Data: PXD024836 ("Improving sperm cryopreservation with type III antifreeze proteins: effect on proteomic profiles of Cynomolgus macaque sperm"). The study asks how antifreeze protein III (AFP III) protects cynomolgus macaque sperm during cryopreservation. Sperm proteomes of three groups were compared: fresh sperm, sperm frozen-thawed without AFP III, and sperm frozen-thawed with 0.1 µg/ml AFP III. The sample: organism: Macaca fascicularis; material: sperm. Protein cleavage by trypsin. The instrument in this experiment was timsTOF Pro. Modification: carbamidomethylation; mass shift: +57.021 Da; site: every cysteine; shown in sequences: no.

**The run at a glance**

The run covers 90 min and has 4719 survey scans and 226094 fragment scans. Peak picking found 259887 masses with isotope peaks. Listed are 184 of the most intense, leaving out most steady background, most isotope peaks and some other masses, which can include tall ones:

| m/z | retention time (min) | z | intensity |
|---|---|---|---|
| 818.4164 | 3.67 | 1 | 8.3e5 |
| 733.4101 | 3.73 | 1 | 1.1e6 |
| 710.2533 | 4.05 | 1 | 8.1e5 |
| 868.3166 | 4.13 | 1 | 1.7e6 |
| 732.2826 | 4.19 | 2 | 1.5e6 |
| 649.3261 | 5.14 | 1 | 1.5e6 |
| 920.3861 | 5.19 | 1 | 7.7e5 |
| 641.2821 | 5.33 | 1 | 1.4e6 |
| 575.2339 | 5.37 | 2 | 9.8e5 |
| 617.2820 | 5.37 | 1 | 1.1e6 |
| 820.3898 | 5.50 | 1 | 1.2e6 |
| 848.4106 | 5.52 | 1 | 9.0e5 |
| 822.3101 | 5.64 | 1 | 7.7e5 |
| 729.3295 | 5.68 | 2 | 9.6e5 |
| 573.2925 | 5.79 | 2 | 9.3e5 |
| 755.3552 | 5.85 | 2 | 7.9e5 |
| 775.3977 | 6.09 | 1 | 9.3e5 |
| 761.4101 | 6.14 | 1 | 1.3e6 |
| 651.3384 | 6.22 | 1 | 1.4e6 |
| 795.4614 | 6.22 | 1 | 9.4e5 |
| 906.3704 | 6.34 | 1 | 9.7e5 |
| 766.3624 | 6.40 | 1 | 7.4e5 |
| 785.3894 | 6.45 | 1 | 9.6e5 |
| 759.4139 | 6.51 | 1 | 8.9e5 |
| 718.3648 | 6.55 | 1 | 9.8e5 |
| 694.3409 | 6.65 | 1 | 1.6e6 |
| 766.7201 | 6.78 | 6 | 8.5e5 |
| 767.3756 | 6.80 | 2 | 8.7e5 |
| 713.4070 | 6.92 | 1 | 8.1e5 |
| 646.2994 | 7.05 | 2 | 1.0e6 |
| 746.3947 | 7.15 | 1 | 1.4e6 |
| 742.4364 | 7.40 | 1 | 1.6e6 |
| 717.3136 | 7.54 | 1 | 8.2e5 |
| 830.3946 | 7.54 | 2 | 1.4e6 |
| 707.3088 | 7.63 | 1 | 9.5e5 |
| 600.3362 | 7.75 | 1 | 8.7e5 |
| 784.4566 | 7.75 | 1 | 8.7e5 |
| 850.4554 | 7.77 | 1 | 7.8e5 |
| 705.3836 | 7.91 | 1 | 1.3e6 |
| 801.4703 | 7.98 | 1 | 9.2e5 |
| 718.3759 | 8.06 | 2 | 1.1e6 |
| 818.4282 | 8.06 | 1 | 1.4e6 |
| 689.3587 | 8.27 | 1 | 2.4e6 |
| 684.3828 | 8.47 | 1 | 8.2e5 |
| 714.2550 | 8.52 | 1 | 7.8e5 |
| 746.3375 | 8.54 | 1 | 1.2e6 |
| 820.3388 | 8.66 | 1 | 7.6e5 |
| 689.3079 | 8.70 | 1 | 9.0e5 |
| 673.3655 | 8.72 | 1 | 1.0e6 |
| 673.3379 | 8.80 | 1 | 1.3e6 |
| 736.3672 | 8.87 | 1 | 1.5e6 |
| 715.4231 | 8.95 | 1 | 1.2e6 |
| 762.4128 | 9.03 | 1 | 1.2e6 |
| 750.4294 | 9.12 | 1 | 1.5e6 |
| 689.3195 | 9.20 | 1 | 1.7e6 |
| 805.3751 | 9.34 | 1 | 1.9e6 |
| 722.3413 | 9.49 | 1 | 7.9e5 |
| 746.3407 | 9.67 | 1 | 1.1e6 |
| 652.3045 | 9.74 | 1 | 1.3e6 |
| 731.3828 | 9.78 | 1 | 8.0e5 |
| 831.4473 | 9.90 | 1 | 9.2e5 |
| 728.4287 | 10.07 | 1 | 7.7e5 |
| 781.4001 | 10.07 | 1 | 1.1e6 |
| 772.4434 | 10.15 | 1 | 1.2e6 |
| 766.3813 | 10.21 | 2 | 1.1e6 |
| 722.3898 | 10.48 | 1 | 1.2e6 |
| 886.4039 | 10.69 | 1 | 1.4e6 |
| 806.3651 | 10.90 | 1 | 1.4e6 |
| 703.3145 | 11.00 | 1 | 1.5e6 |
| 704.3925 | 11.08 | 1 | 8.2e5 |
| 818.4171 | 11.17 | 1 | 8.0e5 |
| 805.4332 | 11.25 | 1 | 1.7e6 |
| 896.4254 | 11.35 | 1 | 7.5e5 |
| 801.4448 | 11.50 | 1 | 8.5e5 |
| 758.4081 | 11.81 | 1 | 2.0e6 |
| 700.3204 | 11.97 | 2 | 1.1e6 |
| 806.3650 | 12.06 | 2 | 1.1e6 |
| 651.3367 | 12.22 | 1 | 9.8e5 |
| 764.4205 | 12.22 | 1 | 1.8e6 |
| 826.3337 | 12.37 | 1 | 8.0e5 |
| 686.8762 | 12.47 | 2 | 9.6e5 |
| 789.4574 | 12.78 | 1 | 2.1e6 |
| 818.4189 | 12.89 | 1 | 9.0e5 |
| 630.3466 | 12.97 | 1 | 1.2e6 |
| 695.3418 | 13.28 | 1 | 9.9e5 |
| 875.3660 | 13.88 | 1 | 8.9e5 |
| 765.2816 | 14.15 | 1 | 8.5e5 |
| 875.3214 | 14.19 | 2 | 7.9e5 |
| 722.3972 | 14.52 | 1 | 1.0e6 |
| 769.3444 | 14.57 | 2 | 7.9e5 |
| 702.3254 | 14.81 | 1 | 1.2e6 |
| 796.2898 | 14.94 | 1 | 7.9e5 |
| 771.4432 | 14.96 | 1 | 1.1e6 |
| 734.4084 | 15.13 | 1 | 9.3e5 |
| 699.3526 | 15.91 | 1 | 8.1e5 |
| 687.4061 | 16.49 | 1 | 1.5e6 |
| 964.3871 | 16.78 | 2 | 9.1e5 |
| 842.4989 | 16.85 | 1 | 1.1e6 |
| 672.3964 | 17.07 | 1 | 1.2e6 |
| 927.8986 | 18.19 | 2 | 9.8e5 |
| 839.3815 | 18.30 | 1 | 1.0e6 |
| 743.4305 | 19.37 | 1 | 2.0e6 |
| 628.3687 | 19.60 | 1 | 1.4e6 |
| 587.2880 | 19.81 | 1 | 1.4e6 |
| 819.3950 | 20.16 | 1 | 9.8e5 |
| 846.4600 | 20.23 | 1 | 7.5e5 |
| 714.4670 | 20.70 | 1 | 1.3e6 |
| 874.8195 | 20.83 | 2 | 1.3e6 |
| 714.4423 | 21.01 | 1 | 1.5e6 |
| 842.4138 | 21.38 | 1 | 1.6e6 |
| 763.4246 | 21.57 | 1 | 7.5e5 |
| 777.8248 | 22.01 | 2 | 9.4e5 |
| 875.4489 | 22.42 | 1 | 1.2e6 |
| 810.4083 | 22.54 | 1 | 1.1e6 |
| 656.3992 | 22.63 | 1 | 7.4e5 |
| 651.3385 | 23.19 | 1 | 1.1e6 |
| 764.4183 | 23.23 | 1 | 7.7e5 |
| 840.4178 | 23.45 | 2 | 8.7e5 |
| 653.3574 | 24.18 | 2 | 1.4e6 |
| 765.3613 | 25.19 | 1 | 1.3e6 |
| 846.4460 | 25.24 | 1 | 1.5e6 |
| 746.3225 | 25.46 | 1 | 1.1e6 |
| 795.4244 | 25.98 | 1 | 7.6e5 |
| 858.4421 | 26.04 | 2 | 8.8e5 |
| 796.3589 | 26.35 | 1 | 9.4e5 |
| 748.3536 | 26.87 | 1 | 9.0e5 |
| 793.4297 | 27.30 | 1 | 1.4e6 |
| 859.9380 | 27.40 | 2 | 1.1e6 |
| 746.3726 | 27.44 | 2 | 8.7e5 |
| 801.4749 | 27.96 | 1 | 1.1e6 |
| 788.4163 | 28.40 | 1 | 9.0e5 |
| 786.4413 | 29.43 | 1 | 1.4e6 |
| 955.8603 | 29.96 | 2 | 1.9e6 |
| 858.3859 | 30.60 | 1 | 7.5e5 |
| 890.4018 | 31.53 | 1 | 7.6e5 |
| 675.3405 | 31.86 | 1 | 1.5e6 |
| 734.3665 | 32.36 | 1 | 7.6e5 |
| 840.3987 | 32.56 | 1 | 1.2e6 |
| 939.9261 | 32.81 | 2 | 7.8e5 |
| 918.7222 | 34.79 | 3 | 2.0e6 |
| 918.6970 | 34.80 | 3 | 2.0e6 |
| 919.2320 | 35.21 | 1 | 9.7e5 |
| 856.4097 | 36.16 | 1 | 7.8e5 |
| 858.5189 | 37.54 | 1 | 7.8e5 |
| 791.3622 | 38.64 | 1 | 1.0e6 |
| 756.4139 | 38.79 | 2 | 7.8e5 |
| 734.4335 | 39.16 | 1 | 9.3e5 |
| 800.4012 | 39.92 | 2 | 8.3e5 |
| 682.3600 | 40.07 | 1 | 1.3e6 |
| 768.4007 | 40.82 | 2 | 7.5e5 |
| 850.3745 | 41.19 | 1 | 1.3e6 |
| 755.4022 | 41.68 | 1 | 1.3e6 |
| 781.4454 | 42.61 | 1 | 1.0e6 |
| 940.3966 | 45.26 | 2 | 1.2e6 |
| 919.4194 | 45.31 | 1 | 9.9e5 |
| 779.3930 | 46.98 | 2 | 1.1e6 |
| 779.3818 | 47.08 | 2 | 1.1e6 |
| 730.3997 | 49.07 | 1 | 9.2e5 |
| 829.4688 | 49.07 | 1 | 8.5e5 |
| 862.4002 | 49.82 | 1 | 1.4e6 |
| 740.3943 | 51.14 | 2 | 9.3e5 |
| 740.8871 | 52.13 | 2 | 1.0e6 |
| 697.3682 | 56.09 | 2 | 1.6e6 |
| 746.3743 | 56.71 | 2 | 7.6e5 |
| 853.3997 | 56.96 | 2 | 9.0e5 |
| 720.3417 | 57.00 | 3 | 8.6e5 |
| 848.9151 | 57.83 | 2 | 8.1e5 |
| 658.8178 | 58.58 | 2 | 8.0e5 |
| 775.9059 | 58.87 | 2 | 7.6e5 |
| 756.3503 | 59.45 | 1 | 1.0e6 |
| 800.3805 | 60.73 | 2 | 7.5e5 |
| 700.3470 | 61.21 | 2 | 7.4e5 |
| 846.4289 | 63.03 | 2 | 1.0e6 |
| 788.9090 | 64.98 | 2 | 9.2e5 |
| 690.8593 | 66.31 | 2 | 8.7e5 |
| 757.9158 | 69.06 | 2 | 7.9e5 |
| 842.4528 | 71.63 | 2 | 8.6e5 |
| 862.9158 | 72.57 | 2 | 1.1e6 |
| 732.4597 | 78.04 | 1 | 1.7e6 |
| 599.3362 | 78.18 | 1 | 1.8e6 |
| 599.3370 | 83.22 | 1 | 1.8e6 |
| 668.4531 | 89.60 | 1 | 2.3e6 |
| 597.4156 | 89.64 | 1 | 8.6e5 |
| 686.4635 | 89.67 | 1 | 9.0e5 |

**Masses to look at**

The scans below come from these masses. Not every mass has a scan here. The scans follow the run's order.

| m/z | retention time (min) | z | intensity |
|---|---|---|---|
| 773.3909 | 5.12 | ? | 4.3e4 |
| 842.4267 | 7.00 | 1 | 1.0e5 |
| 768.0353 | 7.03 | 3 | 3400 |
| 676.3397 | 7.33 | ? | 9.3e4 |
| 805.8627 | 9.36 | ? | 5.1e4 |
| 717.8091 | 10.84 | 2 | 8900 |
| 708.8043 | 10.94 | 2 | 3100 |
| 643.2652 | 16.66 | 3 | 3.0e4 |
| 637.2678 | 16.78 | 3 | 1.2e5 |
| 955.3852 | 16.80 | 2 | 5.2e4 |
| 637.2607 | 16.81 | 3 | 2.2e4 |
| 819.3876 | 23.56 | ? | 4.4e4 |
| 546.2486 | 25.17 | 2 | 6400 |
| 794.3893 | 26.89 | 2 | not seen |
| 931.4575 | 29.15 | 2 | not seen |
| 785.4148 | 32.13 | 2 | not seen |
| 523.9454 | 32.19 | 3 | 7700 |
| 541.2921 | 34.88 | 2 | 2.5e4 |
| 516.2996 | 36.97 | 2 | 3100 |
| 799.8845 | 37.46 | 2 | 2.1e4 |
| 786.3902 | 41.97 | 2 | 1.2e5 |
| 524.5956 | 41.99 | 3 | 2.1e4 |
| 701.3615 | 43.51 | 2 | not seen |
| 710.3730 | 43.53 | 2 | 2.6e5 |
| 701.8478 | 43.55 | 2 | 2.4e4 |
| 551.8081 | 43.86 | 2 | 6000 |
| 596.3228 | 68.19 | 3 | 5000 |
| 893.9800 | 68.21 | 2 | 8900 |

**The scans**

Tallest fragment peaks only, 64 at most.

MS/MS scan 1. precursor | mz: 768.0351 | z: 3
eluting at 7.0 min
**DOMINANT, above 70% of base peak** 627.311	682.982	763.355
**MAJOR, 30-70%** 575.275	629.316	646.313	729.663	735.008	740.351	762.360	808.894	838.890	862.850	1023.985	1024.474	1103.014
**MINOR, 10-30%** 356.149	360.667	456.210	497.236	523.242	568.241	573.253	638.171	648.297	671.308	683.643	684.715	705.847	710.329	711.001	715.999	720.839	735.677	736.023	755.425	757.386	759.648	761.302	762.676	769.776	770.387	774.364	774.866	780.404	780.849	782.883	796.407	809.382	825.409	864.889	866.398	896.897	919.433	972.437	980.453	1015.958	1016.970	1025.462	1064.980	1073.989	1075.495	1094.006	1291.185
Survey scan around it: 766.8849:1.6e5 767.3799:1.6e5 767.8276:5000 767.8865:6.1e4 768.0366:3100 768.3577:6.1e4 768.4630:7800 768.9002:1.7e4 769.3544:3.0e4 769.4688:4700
Suggested sequence: VGVSNTQHSIMHQQQPGNSPR
Probability correct: 0.90
Annotation: [(627.311, "y(6)"), (740.351, "y(13)++"), (808.894, "y(14)++"), (980.453, "y(17)++"), (1023.985, "y(18)++"), (682.982, "y(18)+++"), (715.999, "y(19)+++"), (735.008, "y(20)+++"), (646.313, "b(12)++"), (710.329, "b(13)++"), (774.364, "b(14)++"), (972.437, "b(18)++"), (1015.958, "b(19)++"), (456.210, "y(4)-NH3"), (866.398, "y(8)-NH3"), (497.236, "y(9)-H2O++"), (1064.980, "y(19)-NH3++"), (762.360, "prec-NH3+++"), (774.866, "b(14)++ M+1")]

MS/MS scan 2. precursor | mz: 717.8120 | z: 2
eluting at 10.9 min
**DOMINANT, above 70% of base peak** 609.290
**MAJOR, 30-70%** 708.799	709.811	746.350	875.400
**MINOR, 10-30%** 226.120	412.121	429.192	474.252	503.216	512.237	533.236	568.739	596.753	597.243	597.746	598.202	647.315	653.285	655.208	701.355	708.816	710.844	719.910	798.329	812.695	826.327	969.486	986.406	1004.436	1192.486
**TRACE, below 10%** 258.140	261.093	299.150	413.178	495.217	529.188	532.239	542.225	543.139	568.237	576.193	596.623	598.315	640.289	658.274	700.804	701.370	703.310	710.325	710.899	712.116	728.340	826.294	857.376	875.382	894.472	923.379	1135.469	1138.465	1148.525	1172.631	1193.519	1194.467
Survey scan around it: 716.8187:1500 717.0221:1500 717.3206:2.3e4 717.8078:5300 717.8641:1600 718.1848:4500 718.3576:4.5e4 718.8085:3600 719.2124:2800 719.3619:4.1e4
Suggested sequence: ELGMEEHPYSSR
Probability correct: 0.99
Annotation: [(512.237, "y(4)"), (609.290, "y(5)"), (746.350, "y(6)"), (875.382, "y(7)"), (1004.436, "y(8)"), (1135.469, "y(9)"), (568.237, "y(9)++"), (1192.486, "y(10)"), (596.753, "y(10)++"), (653.285, "y(11)++"), (826.327, "b(7)"), (923.379, "b(8)"), (495.217, "y(4)-NH3"), (728.340, "y(6)-H2O"), (857.376, "y(7)-H2O"), (429.192, "y(7)-H2O++"), (413.178, "b(4)-H2O"), (542.225, "b(5)-H2O"), (798.329, "a(7)"), (708.799, "prec-H2O++"), (568.739, "y(9)++ M+1")]

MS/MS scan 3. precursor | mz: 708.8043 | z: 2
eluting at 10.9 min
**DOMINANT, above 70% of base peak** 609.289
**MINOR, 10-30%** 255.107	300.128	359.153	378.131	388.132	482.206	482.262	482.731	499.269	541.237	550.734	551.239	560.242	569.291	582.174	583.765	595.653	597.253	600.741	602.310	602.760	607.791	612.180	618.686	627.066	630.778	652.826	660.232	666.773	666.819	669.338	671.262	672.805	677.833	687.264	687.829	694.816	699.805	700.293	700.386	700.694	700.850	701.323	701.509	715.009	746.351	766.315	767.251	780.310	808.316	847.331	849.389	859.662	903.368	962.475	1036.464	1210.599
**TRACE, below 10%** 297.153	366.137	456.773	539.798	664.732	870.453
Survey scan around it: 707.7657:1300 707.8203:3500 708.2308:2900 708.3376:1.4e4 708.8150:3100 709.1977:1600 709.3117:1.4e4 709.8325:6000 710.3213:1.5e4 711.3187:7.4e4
Suggested sequence: no peptide assigned

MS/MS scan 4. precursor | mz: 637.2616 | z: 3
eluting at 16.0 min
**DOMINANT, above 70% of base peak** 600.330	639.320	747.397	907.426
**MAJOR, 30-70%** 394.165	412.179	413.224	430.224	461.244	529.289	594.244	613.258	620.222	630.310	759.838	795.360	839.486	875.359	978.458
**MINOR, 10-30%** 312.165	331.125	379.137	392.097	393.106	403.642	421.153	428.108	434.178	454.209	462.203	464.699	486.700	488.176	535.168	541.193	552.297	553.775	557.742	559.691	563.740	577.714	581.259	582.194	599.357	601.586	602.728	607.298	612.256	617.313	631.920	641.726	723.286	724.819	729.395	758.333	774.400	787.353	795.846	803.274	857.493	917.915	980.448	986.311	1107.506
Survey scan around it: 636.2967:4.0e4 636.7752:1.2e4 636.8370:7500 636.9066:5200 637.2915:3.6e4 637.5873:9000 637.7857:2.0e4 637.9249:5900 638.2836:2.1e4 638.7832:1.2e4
Suggested sequence: CCAAD[Dehydrated]DKEACFAVEGPK
Probability correct: 0.45
Other possibilities: CCAADD[Dehydrated]KEACFAVEGPK, probability 0.45
The site of the modification is ambiguous.
Annotation under the best match: [(430.224, "y(4)"), (529.289, "y(5)"), (600.330, "y(6)"), (747.397, "y(7)"), (907.426, "y(8)"), (978.458, "y(9)"), (1107.506, "y(10)"), (759.838, "y(14)++"), (795.360, "y(15)++"), (803.274, "b(7)"), (582.194, "b(10)++"), (379.137, "int(ACF)"), (412.179, "int(AD[Dehydrated]DK)")]

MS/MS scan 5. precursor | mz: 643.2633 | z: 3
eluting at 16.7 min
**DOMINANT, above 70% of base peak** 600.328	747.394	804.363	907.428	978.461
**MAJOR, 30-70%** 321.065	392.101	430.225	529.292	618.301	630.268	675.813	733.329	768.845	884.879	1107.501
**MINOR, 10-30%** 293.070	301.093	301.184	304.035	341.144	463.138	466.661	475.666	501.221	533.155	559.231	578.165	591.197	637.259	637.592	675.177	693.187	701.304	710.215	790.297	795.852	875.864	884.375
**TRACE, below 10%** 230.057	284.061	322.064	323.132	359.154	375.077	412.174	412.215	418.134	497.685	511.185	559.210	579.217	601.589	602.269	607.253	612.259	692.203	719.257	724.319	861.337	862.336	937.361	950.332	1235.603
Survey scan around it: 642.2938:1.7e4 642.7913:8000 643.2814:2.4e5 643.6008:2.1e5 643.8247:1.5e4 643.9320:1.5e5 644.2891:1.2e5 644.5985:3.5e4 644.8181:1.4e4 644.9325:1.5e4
Suggested sequence: CCAADDKEACFAVEGPK
Probability correct: 0.99
Annotation: [(301.184, "y(3)"), (430.225, "y(4)"), (529.292, "y(5)"), (600.328, "y(6)"), (747.394, "y(7)"), (907.428, "y(8)"), (978.461, "y(9)"), (1107.501, "y(10)"), (1235.603, "y(11)"), (618.301, "y(11)++"), (675.813, "y(12)++"), (733.329, "y(13)++"), (768.845, "y(14)++"), (804.363, "y(15)++"), (884.375, "y(16)++"), (321.065, "b(2)"), (392.101, "b(3)"), (463.138, "b(4)"), (578.165, "b(5)"), (693.187, "b(6)"), (950.332, "b(8)"), (475.666, "b(8)++"), (511.185, "b(9)++"), (591.197, "b(10)++"), (412.215, "y(4)-H2O"), (724.319, "y(13)-H2O++"), (795.852, "y(15)-NH3++"), (875.864, "y(16)-NH3++"), (675.177, "b(6)-H2O"), (466.661, "b(8)-H2O++"), (293.070, "a(2)"), (637.259, "prec-H2O+++"), (637.592, "prec-NH3+++"), (359.154, "int(DDK)"), (418.134, "int(CAAD)"), (884.879, "y(16)++ M+1")]

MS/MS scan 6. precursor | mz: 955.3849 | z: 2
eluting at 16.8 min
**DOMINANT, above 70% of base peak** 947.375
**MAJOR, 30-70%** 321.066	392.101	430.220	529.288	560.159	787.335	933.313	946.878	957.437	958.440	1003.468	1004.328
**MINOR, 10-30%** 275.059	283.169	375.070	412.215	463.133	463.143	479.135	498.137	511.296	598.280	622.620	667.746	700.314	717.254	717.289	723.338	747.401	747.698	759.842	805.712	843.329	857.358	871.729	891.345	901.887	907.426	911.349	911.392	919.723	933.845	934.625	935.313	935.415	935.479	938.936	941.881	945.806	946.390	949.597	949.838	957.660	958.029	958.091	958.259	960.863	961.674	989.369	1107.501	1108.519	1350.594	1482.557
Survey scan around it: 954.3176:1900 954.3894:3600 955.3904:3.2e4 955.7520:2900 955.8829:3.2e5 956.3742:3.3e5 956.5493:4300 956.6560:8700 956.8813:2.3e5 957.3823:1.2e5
Compared with scan 5, this peptide measures about 18.01 Da lighter. Recurring here: scan 5's b(2), b(3), b(4), y(4), y(5), y(7), y(8) and y(10). Shifted by that mass, divided by the ion's charge: scan 5's b(5) to 560.159, y(14)++ to 759.842.
Suggested sequence: CCAAD[Dehydrated]DKEACFAVEGPK
Probability correct: 0.75
Other possibilities: CCAADD[Dehydrated]KEACFAVEGPK, probability 0.15
The site of the modification is ambiguous.
Annotation under the best match: [(430.220, "y(4)"), (529.288, "y(5)"), (747.401, "y(7)"), (907.426, "y(8)"), (1107.501, "y(10)"), (759.842, "y(14)++"), (321.066, "b(2)"), (392.101, "b(3)"), (463.143, "b(4)"), (560.159, "b(5)"), (412.215, "y(4)-H2O"), (946.390, "prec-H2O++"), (946.878, "prec-NH3++"), (947.375, "prec-NH3++ M+1")]

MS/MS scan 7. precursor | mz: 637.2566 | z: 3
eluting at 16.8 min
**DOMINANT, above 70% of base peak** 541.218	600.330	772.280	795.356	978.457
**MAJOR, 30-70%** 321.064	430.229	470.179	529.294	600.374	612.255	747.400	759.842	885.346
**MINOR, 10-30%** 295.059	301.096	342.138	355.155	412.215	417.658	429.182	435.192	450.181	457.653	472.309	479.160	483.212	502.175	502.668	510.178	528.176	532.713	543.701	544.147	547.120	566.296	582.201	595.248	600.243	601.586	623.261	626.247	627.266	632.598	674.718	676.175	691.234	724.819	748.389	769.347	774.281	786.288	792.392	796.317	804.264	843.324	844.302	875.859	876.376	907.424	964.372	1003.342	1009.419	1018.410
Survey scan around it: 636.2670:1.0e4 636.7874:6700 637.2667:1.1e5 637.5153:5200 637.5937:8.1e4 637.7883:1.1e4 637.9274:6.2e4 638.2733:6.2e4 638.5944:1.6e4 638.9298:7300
Suggested sequence: CCAAD[Dehydrated]DKEACFAVEGPK
Probability correct: 0.30
Other possibilities: CCAADD[Dehydrated]KEACFAVEGPK, probability 0.30; CCAADDKE[Dehydrated]ACFAVEGPK, probability 0.30
The site of the modification is ambiguous.
Annotation under the best match: [(430.229, "y(4)"), (529.294, "y(5)"), (600.330, "y(6)"), (747.400, "y(7)"), (907.424, "y(8)"), (978.457, "y(9)"), (759.842, "y(14)++"), (795.356, "y(15)++"), (321.064, "b(2)"), (1003.342, "b(9)"), (502.175, "b(9)++"), (582.201, "b(10)++"), (691.234, "b(12)++"), (412.215, "y(4)-H2O"), (457.653, "b(8)-H2O++")]

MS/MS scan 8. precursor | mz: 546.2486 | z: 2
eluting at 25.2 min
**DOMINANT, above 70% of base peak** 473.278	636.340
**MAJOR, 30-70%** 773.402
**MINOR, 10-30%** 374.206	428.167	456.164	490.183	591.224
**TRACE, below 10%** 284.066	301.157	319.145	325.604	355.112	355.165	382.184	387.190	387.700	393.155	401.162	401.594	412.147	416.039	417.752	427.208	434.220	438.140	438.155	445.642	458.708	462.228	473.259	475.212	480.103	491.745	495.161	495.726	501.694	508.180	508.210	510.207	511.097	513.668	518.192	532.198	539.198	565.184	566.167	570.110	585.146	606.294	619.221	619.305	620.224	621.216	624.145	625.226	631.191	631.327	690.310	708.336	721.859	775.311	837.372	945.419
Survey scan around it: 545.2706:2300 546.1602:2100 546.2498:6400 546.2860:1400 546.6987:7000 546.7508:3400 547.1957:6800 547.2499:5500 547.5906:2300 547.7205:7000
Suggested sequence: TGCHYVGAAR
Probability correct: 0.99
Annotation: [(374.206, "y(4)"), (473.278, "y(5)"), (636.340, "y(6)"), (773.402, "y(7)"), (495.726, "y(9)++"), (456.164, "b(4)"), (619.221, "b(5)"), (775.311, "b(7)"), (619.305, "y(6)-NH3"), (458.708, "y(8)-NH3++"), (438.155, "b(4)-H2O"), (428.167, "a(4)"), (591.224, "a(5)"), (355.112, "int(GCH)")]

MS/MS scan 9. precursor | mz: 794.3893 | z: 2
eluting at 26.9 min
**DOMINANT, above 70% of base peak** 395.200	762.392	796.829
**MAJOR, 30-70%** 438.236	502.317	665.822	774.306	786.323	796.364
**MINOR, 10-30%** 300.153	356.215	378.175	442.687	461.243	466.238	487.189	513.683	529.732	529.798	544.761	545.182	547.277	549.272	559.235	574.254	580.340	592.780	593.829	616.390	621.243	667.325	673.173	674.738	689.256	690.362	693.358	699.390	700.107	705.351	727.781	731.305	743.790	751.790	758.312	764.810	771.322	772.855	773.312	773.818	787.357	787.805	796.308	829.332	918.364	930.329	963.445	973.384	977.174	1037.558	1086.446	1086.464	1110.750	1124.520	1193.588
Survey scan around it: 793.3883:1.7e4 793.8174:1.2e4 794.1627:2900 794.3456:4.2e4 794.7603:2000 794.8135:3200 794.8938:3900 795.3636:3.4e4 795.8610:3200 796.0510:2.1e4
Suggested sequence: SGLHAM[Oxidation]ECALLLEK
Probability correct: 0.90
Annotation: [(502.317, "y(4)"), (1193.588, "y(10)"), (665.822, "y(11)++"), (395.200, "b(4)"), (466.238, "b(5)"), (973.384, "b(9)"), (487.189, "b(9)++"), (1086.464, "b(10)"), (549.272, "b(6)-CH4SO"), (762.392, "prec-CH4SO++"), (356.215, "int(LLE)")]

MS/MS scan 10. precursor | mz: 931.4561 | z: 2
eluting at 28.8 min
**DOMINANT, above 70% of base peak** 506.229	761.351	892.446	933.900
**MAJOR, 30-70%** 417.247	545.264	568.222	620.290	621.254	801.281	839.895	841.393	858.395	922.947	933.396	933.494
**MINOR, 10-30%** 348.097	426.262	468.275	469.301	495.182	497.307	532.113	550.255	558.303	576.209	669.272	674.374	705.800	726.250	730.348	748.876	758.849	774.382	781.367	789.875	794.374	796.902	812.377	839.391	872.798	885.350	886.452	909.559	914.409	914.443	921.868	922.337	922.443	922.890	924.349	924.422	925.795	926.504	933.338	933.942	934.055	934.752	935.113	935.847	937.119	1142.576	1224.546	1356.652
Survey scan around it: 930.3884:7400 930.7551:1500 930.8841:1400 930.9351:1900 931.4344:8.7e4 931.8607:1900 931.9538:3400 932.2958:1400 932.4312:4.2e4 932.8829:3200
Suggested sequence: LAGVGVEHEHLVDCAQK
Probability correct: 0.99
Annotation: [(506.229, "y(4)"), (621.254, "y(5)"), (550.255, "y(9)++"), (761.351, "y(13)++"), (839.391, "y(15)++"), (497.307, "b(6)"), (892.446, "b(9)"), (1142.576, "b(11)"), (1356.652, "b(13)"), (758.849, "b(14)++"), (794.374, "b(15)++"), (858.395, "b(16)++"), (922.443, "prec-H2O++"), (922.947, "prec-NH3++")]

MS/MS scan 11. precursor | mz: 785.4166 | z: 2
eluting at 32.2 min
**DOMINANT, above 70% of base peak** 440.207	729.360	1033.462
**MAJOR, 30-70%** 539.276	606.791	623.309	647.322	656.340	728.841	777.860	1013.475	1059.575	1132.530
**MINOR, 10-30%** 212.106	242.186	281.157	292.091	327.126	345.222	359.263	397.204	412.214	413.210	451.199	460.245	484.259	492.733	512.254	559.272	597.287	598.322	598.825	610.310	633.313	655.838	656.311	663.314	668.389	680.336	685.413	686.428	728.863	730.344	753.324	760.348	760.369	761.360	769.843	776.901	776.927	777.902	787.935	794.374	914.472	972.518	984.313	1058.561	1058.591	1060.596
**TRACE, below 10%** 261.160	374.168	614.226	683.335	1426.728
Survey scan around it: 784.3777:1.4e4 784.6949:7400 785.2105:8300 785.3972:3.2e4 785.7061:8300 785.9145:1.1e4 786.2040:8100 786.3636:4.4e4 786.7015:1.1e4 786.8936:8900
Suggested sequence: FINHPEFQPTVIK
Probability correct: 0.99
Annotation: [(359.263, "y(3)"), (685.413, "y(6)"), (1058.591, "y(9)"), (598.322, "y(10)++"), (261.160, "b(2)"), (512.254, "b(4)"), (1013.475, "b(8)"), (655.838, "b(11)++"), (242.186, "y(2)-H2O"), (668.389, "y(6)-NH3"), (597.287, "b(10)-H2O++"), (647.322, "b(11)-NH3++"), (484.259, "a(4)"), (776.901, "prec-NH3++"), (598.825, "y(10)++ M+1")]

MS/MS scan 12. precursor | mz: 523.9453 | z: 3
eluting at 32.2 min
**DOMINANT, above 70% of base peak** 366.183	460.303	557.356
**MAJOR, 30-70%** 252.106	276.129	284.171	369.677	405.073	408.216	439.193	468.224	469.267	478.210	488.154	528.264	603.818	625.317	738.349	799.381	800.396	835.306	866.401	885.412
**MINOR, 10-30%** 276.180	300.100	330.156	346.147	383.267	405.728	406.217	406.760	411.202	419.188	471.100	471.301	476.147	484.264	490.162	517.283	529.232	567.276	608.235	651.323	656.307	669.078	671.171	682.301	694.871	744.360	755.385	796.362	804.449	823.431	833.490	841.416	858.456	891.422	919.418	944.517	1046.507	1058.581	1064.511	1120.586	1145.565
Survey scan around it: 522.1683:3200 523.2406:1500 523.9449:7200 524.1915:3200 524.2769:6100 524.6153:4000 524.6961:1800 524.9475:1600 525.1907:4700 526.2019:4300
Suggested sequence: FINHPEFQPTVIK
Probability correct: 0.90
Annotation: [(460.303, "y(4)"), (557.356, "y(5)"), (1058.581, "y(9)"), (738.349, "b(6)"), (369.677, "b(6)++"), (885.412, "b(7)")]

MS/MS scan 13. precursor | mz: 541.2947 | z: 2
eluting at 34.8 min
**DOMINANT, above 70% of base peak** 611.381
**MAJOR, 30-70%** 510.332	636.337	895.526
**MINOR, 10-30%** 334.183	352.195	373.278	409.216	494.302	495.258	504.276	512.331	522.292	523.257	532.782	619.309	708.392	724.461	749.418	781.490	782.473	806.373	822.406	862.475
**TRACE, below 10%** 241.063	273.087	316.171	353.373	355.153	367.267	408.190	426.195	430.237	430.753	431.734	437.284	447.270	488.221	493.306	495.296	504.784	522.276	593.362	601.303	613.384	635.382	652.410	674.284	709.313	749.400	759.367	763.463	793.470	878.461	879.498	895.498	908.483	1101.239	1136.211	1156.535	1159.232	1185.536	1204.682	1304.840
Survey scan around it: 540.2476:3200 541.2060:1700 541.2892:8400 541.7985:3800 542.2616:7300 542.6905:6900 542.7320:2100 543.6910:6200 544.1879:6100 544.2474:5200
Suggested sequence: no confident match

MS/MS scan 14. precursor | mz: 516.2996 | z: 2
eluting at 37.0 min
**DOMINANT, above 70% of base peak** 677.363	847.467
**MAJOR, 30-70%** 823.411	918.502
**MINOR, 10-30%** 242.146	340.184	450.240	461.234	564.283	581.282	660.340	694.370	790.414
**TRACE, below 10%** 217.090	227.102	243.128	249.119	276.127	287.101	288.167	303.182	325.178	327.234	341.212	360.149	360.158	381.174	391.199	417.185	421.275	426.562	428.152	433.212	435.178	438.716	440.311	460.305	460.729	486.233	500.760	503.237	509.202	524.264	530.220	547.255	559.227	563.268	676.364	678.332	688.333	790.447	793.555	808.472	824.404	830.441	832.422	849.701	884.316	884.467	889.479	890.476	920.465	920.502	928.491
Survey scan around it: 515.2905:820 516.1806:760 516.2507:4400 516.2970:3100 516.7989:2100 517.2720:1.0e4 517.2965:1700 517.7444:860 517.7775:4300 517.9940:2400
Suggested sequence: LAGIINFQR
Probability correct: 0.99
Annotation: [(450.240, "y(3)"), (564.283, "y(4)"), (677.363, "y(5)"), (790.447, "y(6)"), (847.467, "y(7)"), (918.502, "y(8)"), (242.146, "b(3)"), (433.212, "y(3)-NH3"), (547.255, "y(4)-NH3"), (660.340, "y(5)-NH3"), (830.441, "y(7)-NH3"), (341.212, "int(IIN)")]

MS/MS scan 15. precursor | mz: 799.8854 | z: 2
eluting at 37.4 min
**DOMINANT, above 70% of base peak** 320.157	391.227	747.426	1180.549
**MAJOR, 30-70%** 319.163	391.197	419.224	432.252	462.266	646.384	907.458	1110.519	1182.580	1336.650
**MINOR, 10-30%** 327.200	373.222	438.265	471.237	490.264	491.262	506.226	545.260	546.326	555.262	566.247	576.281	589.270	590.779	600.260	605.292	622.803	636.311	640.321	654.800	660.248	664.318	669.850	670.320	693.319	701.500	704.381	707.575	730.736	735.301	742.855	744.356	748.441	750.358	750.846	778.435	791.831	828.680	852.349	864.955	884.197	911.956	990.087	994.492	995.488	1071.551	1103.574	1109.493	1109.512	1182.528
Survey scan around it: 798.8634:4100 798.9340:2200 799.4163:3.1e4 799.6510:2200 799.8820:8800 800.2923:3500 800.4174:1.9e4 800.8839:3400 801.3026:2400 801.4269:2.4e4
Suggested sequence: VYGVADSCTTLLSGR
Probability correct: 0.99
Annotation: [(432.252, "y(4)"), (646.384, "y(6)"), (747.426, "y(7)"), (907.458, "y(8)"), (994.492, "y(9)"), (1109.512, "y(10)"), (555.262, "y(10)++"), (1180.549, "y(11)"), (590.779, "y(11)++"), (640.321, "y(12)++"), (1336.650, "y(13)"), (750.358, "y(14)++"), (320.157, "b(3)"), (419.224, "b(4)"), (490.264, "b(5)"), (605.292, "b(6)"), (852.349, "b(8)"), (391.227, "a(4)"), (462.266, "a(5)"), (391.197, "int(YGVA)"), (995.488, "y(9) M+1")]

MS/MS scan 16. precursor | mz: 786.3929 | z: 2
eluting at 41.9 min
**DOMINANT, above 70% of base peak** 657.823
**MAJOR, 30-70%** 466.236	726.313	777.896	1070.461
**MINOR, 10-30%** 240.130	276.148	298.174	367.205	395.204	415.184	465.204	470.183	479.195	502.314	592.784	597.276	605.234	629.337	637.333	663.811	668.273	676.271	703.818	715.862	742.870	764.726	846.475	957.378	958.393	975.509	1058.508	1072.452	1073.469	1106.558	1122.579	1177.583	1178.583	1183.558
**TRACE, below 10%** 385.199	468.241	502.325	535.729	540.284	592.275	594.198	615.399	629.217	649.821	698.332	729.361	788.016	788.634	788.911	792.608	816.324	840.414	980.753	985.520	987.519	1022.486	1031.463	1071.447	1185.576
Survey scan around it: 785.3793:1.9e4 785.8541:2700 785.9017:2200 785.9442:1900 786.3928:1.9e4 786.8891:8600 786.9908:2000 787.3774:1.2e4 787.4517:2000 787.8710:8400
Against scan 9, this peptide measures about 15.99 Da lighter. The peaks in common include that scan's b(4), b(5) and y(4). Shifted by that mass, divided by the ion's charge: that scan's b(9) to 957.378, b(9)++ to 479.195, b(10) to 1070.461, y(10) to 1177.583, y(11)++ to 657.823.
Suggested sequence: SGLHAMECALLLEK
Probability correct: 0.99
Annotation: [(276.148, "y(2)"), (502.325, "y(4)"), (615.399, "y(5)"), (846.475, "y(7)"), (975.509, "y(8)"), (1106.558, "y(9)"), (1177.583, "y(10)"), (657.823, "y(11)++"), (742.870, "y(13)++"), (395.204, "b(4)"), (466.236, "b(5)"), (597.276, "b(6)"), (726.313, "b(7)"), (957.378, "b(9)"), (479.195, "b(9)++"), (1070.461, "b(10)"), (535.729, "b(10)++"), (1183.558, "b(11)"), (592.275, "b(11)++"), (240.130, "b(3)-H2O"), (470.183, "b(9)-H2O++"), (367.205, "a(4)"), (777.896, "prec-NH3++"), (1178.583, "y(10) M+1")]

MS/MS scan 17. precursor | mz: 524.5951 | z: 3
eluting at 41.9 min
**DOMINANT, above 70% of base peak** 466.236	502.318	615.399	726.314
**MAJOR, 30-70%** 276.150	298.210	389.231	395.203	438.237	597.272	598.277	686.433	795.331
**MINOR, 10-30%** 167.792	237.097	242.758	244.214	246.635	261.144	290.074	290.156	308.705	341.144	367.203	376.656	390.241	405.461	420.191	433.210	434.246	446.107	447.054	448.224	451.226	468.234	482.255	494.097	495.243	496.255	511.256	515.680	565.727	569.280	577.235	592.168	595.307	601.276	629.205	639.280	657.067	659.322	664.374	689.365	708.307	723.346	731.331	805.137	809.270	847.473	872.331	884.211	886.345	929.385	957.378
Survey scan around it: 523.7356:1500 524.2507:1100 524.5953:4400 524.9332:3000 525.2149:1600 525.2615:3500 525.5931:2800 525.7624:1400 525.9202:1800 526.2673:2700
Same neutral mass as scan 16, in a different charge state and at about the same time. Shared peaks include scan 16's b(4), b(5), b(6), b(7), b(9), y(2), y(4) and y(5).
Suggested sequence: SGLHAMECALLLEK
Probability correct: 0.99
Annotation: [(276.150, "y(2)"), (389.231, "y(3)"), (502.318, "y(4)"), (615.399, "y(5)"), (686.433, "y(6)"), (395.203, "b(4)"), (466.236, "b(5)"), (597.272, "b(6)"), (726.314, "b(7)"), (886.345, "b(8)"), (957.378, "b(9)"), (448.224, "b(5)-H2O"), (708.307, "b(7)-H2O"), (367.203, "a(4)"), (438.237, "a(5)"), (569.280, "a(6)"), (929.385, "a(9)"), (298.210, "int(ALL)")]

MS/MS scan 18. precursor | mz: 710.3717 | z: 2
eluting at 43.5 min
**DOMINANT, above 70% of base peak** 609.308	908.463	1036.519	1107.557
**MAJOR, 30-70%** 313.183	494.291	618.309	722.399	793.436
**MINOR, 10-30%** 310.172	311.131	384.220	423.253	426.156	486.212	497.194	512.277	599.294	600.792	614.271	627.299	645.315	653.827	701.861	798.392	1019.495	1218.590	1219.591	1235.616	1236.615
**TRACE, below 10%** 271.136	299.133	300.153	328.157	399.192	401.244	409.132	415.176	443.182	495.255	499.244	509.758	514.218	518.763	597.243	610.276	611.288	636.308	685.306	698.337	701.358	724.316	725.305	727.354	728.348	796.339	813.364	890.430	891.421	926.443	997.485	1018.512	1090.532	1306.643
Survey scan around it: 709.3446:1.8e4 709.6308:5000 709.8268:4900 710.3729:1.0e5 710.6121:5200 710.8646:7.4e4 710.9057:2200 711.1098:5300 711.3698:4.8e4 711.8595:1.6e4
Suggested sequence: LAQAQDALDALYK
Probability correct: 0.99
Annotation: [(310.172, "y(2)"), (423.253, "y(3)"), (494.291, "y(4)"), (722.399, "y(6)"), (793.436, "y(7)"), (908.463, "y(8)"), (1036.519, "y(9)"), (518.763, "y(9)++"), (1107.557, "y(10)"), (1235.616, "y(11)"), (618.309, "y(11)++"), (1306.643, "y(12)"), (653.827, "y(12)++"), (313.183, "b(3)"), (384.220, "b(4)"), (512.277, "b(5)"), (627.299, "b(6)"), (698.337, "b(7)"), (926.443, "b(9)"), (997.485, "b(10)"), (1018.512, "y(9)-H2O"), (1019.495, "y(9)-NH3"), (509.758, "y(9)-H2O++"), (1090.532, "y(10)-NH3"), (1218.590, "y(11)-NH3"), (645.315, "y(12)-NH3++"), (495.255, "b(5)-NH3"), (610.276, "b(6)-NH3"), (701.358, "prec-H2O++"), (701.861, "prec-NH3++"), (271.136, "int(AQA)"), (300.153, "int(DAL)"), (328.157, "int(QAQ)"), (399.192, "int(AQAQ)"), (415.176, "int(DALD)"), (443.182, "int(QAQD)"), (1219.591, "y(11)-NH3 M+1"), (1236.615, "y(11) M+1")]

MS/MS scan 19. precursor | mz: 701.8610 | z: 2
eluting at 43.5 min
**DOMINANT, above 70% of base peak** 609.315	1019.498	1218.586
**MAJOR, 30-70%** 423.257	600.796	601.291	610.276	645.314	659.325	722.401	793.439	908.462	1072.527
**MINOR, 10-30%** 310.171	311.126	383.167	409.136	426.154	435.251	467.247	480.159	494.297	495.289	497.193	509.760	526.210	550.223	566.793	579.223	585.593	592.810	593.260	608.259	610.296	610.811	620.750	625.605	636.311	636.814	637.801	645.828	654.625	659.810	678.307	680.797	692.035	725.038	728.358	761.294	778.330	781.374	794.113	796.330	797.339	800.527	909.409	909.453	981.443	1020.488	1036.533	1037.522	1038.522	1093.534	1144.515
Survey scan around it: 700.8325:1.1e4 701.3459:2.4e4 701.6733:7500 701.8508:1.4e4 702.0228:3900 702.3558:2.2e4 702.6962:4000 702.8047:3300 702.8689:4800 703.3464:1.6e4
Relative to scan 18, this peptide measures about 17.02 Da lighter. Shared peaks include scan 18's y(2), y(3), y(4), y(6), y(7), y(8) and y(9). Shifted by that mass, divided by the ion's charge: that scan's b(6) to 610.276, b(9) to 909.409, y(11) to 1218.586, y(12)++ to 645.314.
Suggested sequence: LAQ[Ammonia-loss]AQDALDALYK
Probability correct: 0.55
Other possibilities: LAQAQ[Ammonia-loss]DALDALYK, probability 0.15
The site of the modification is ambiguous.
Annotation under the best match: [(310.171, "y(2)"), (423.257, "y(3)"), (494.297, "y(4)"), (609.315, "y(5)"), (722.401, "y(6)"), (793.439, "y(7)"), (908.462, "y(8)"), (1036.533, "y(9)"), (1218.586, "y(11)"), (645.314, "y(12)++"), (610.276, "b(6)"), (909.409, "b(9)"), (1093.534, "b(11)"), (1019.498, "y(9)-NH3"), (509.760, "y(9)-H2O++"), (600.796, "y(11)-H2O++"), (601.291, "y(11)-NH3++"), (636.311, "y(12)-H2O++"), (636.814, "y(12)-NH3++"), (593.260, "b(6)-NH3")]

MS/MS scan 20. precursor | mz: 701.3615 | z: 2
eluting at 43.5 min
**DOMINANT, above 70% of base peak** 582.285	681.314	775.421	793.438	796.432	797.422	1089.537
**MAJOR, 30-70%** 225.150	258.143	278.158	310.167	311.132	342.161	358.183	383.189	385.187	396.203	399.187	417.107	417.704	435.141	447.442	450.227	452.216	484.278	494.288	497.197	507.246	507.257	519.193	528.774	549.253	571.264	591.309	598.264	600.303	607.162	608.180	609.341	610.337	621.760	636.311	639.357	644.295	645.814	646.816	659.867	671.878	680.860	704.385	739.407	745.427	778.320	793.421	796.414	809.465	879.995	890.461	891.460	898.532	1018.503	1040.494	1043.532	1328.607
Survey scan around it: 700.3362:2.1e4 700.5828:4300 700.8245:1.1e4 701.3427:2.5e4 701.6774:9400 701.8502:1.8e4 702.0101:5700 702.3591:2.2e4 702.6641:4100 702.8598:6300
Suggested sequence: no reliable match

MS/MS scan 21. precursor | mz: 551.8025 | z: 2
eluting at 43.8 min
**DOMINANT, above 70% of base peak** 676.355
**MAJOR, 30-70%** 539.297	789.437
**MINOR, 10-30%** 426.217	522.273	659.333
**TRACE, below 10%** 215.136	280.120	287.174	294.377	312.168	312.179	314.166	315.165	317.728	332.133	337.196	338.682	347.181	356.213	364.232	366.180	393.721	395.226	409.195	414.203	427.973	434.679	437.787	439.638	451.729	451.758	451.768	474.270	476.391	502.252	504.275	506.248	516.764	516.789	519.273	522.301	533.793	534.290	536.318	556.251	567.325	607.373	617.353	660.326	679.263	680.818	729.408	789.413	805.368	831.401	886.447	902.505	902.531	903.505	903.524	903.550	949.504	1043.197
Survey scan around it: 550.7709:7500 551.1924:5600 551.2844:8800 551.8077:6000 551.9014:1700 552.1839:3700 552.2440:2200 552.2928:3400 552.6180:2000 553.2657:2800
Suggested sequence: AELIHLNHR
Probability correct: 0.99
Annotation: [(312.179, "y(2)"), (426.217, "y(3)"), (539.297, "y(4)"), (676.355, "y(5)"), (338.682, "y(5)++"), (789.437, "y(6)"), (395.226, "y(6)++"), (902.531, "y(7)"), (451.768, "y(7)++"), (314.166, "b(3)"), (409.195, "y(3)-NH3"), (522.273, "y(4)-NH3"), (659.333, "y(5)-NH3"), (356.213, "int(ELI)"), (364.232, "int(LIH)")]

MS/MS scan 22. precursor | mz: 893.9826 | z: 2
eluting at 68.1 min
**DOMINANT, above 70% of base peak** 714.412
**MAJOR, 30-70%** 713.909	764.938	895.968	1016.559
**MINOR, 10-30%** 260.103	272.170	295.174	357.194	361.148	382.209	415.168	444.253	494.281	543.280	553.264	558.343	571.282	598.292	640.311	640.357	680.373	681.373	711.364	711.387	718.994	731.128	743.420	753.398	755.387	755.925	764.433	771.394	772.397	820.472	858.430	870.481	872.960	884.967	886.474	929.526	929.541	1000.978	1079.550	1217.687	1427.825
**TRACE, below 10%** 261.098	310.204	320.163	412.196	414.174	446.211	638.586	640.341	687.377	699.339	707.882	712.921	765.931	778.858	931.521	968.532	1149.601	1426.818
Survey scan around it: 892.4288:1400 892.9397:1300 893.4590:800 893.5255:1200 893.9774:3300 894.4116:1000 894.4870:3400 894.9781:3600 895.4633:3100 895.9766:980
Suggested sequence: MQTPISLSTLSAIATPR
Probability correct: 0.90
Annotation: [(272.170, "y(2)"), (444.253, "y(4)"), (929.541, "y(9)"), (1016.559, "y(10)"), (1426.818, "y(14)"), (713.909, "y(14)++"), (764.433, "y(15)++"), (260.103, "b(2)"), (361.148, "b(3)"), (571.282, "b(5)"), (771.394, "b(7)"), (858.430, "b(8)"), (755.925, "y(15)-NH3++"), (553.264, "b(5)-H2O"), (640.311, "b(6)-H2O"), (753.398, "b(7)-H2O"), (884.967, "prec-H2O++"), (714.412, "y(14)++ M+1"), (1427.825, "y(14) M+1")]

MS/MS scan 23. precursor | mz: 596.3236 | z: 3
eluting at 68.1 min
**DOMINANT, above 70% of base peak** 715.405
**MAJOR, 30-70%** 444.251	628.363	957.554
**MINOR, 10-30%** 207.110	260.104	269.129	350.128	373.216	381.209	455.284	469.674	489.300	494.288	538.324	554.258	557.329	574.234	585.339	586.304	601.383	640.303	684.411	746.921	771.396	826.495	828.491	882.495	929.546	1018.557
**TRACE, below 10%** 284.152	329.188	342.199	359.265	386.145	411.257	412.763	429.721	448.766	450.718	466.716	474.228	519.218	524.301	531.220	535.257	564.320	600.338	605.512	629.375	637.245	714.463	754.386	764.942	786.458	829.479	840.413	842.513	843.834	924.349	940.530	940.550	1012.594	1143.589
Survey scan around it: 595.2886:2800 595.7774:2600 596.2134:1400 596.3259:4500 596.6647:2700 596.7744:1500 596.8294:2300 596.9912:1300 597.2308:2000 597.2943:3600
Same neutral mass as scan 22, at another charge and at about the same time. Shared peaks include that scan's b(2), b(7), y(4) and y(9).
Suggested sequence: MQTPISLSTLSAIATPR
Probability correct: 0.90
Annotation: [(373.216, "y(3)"), (444.251, "y(4)"), (557.329, "y(5)"), (628.363, "y(6)"), (715.405, "y(7)"), (828.491, "y(8)"), (929.546, "y(9)"), (260.104, "b(2)"), (771.396, "b(7)"), (600.338, "y(12)-NH3++"), (554.258, "b(5)-NH3"), (640.303, "b(6)-H2O"), (754.386, "b(7)-NH3"), (840.413, "b(8)-H2O"), (411.257, "int(PISL)")]

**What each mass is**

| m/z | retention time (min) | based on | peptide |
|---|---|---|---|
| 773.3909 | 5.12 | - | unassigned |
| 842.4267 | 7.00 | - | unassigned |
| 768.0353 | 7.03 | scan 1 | VGVSNTQHSIMHQQQPGNSPR |
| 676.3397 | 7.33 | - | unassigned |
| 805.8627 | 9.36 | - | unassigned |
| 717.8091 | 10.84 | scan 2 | ELGMEEHPYSSR |
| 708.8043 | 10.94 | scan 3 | unassigned |
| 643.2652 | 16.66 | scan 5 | CCAADDKEACFAVEGPK |
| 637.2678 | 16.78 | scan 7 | CCAAD[Dehydrated]DKEACFAVEGPK (site uncertain) |
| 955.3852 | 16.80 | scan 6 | CCAAD[Dehydrated]DKEACFAVEGPK (site uncertain) |
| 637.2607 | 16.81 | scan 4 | CCAAD[Dehydrated]DKEACFAVEGPK (site uncertain) |
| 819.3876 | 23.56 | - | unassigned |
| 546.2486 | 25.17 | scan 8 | TGCHYVGAAR |
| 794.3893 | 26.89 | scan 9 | SGLHAM[Oxidation]ECALLLEK |
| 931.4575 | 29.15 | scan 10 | LAGVGVEHEHLVDCAQK |
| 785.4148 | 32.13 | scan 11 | FINHPEFQPTVIK |
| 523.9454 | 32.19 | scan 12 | FINHPEFQPTVIK |
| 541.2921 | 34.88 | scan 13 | unassigned |
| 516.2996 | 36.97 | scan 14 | LAGIINFQR |
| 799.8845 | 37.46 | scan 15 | VYGVADSCTTLLSGR |
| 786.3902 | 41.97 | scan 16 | SGLHAMECALLLEK |
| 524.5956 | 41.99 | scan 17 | SGLHAMECALLLEK |
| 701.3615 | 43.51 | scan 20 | unassigned |
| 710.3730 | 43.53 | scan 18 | LAQAQDALDALYK |
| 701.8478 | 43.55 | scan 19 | LAQ[Ammonia-loss]AQDALDALYK (uncertain) |
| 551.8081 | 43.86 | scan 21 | AELIHLNHR |
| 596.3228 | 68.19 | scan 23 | MQTPISLSTLSAIATPR |
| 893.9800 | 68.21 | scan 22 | MQTPISLSTLSAIATPR |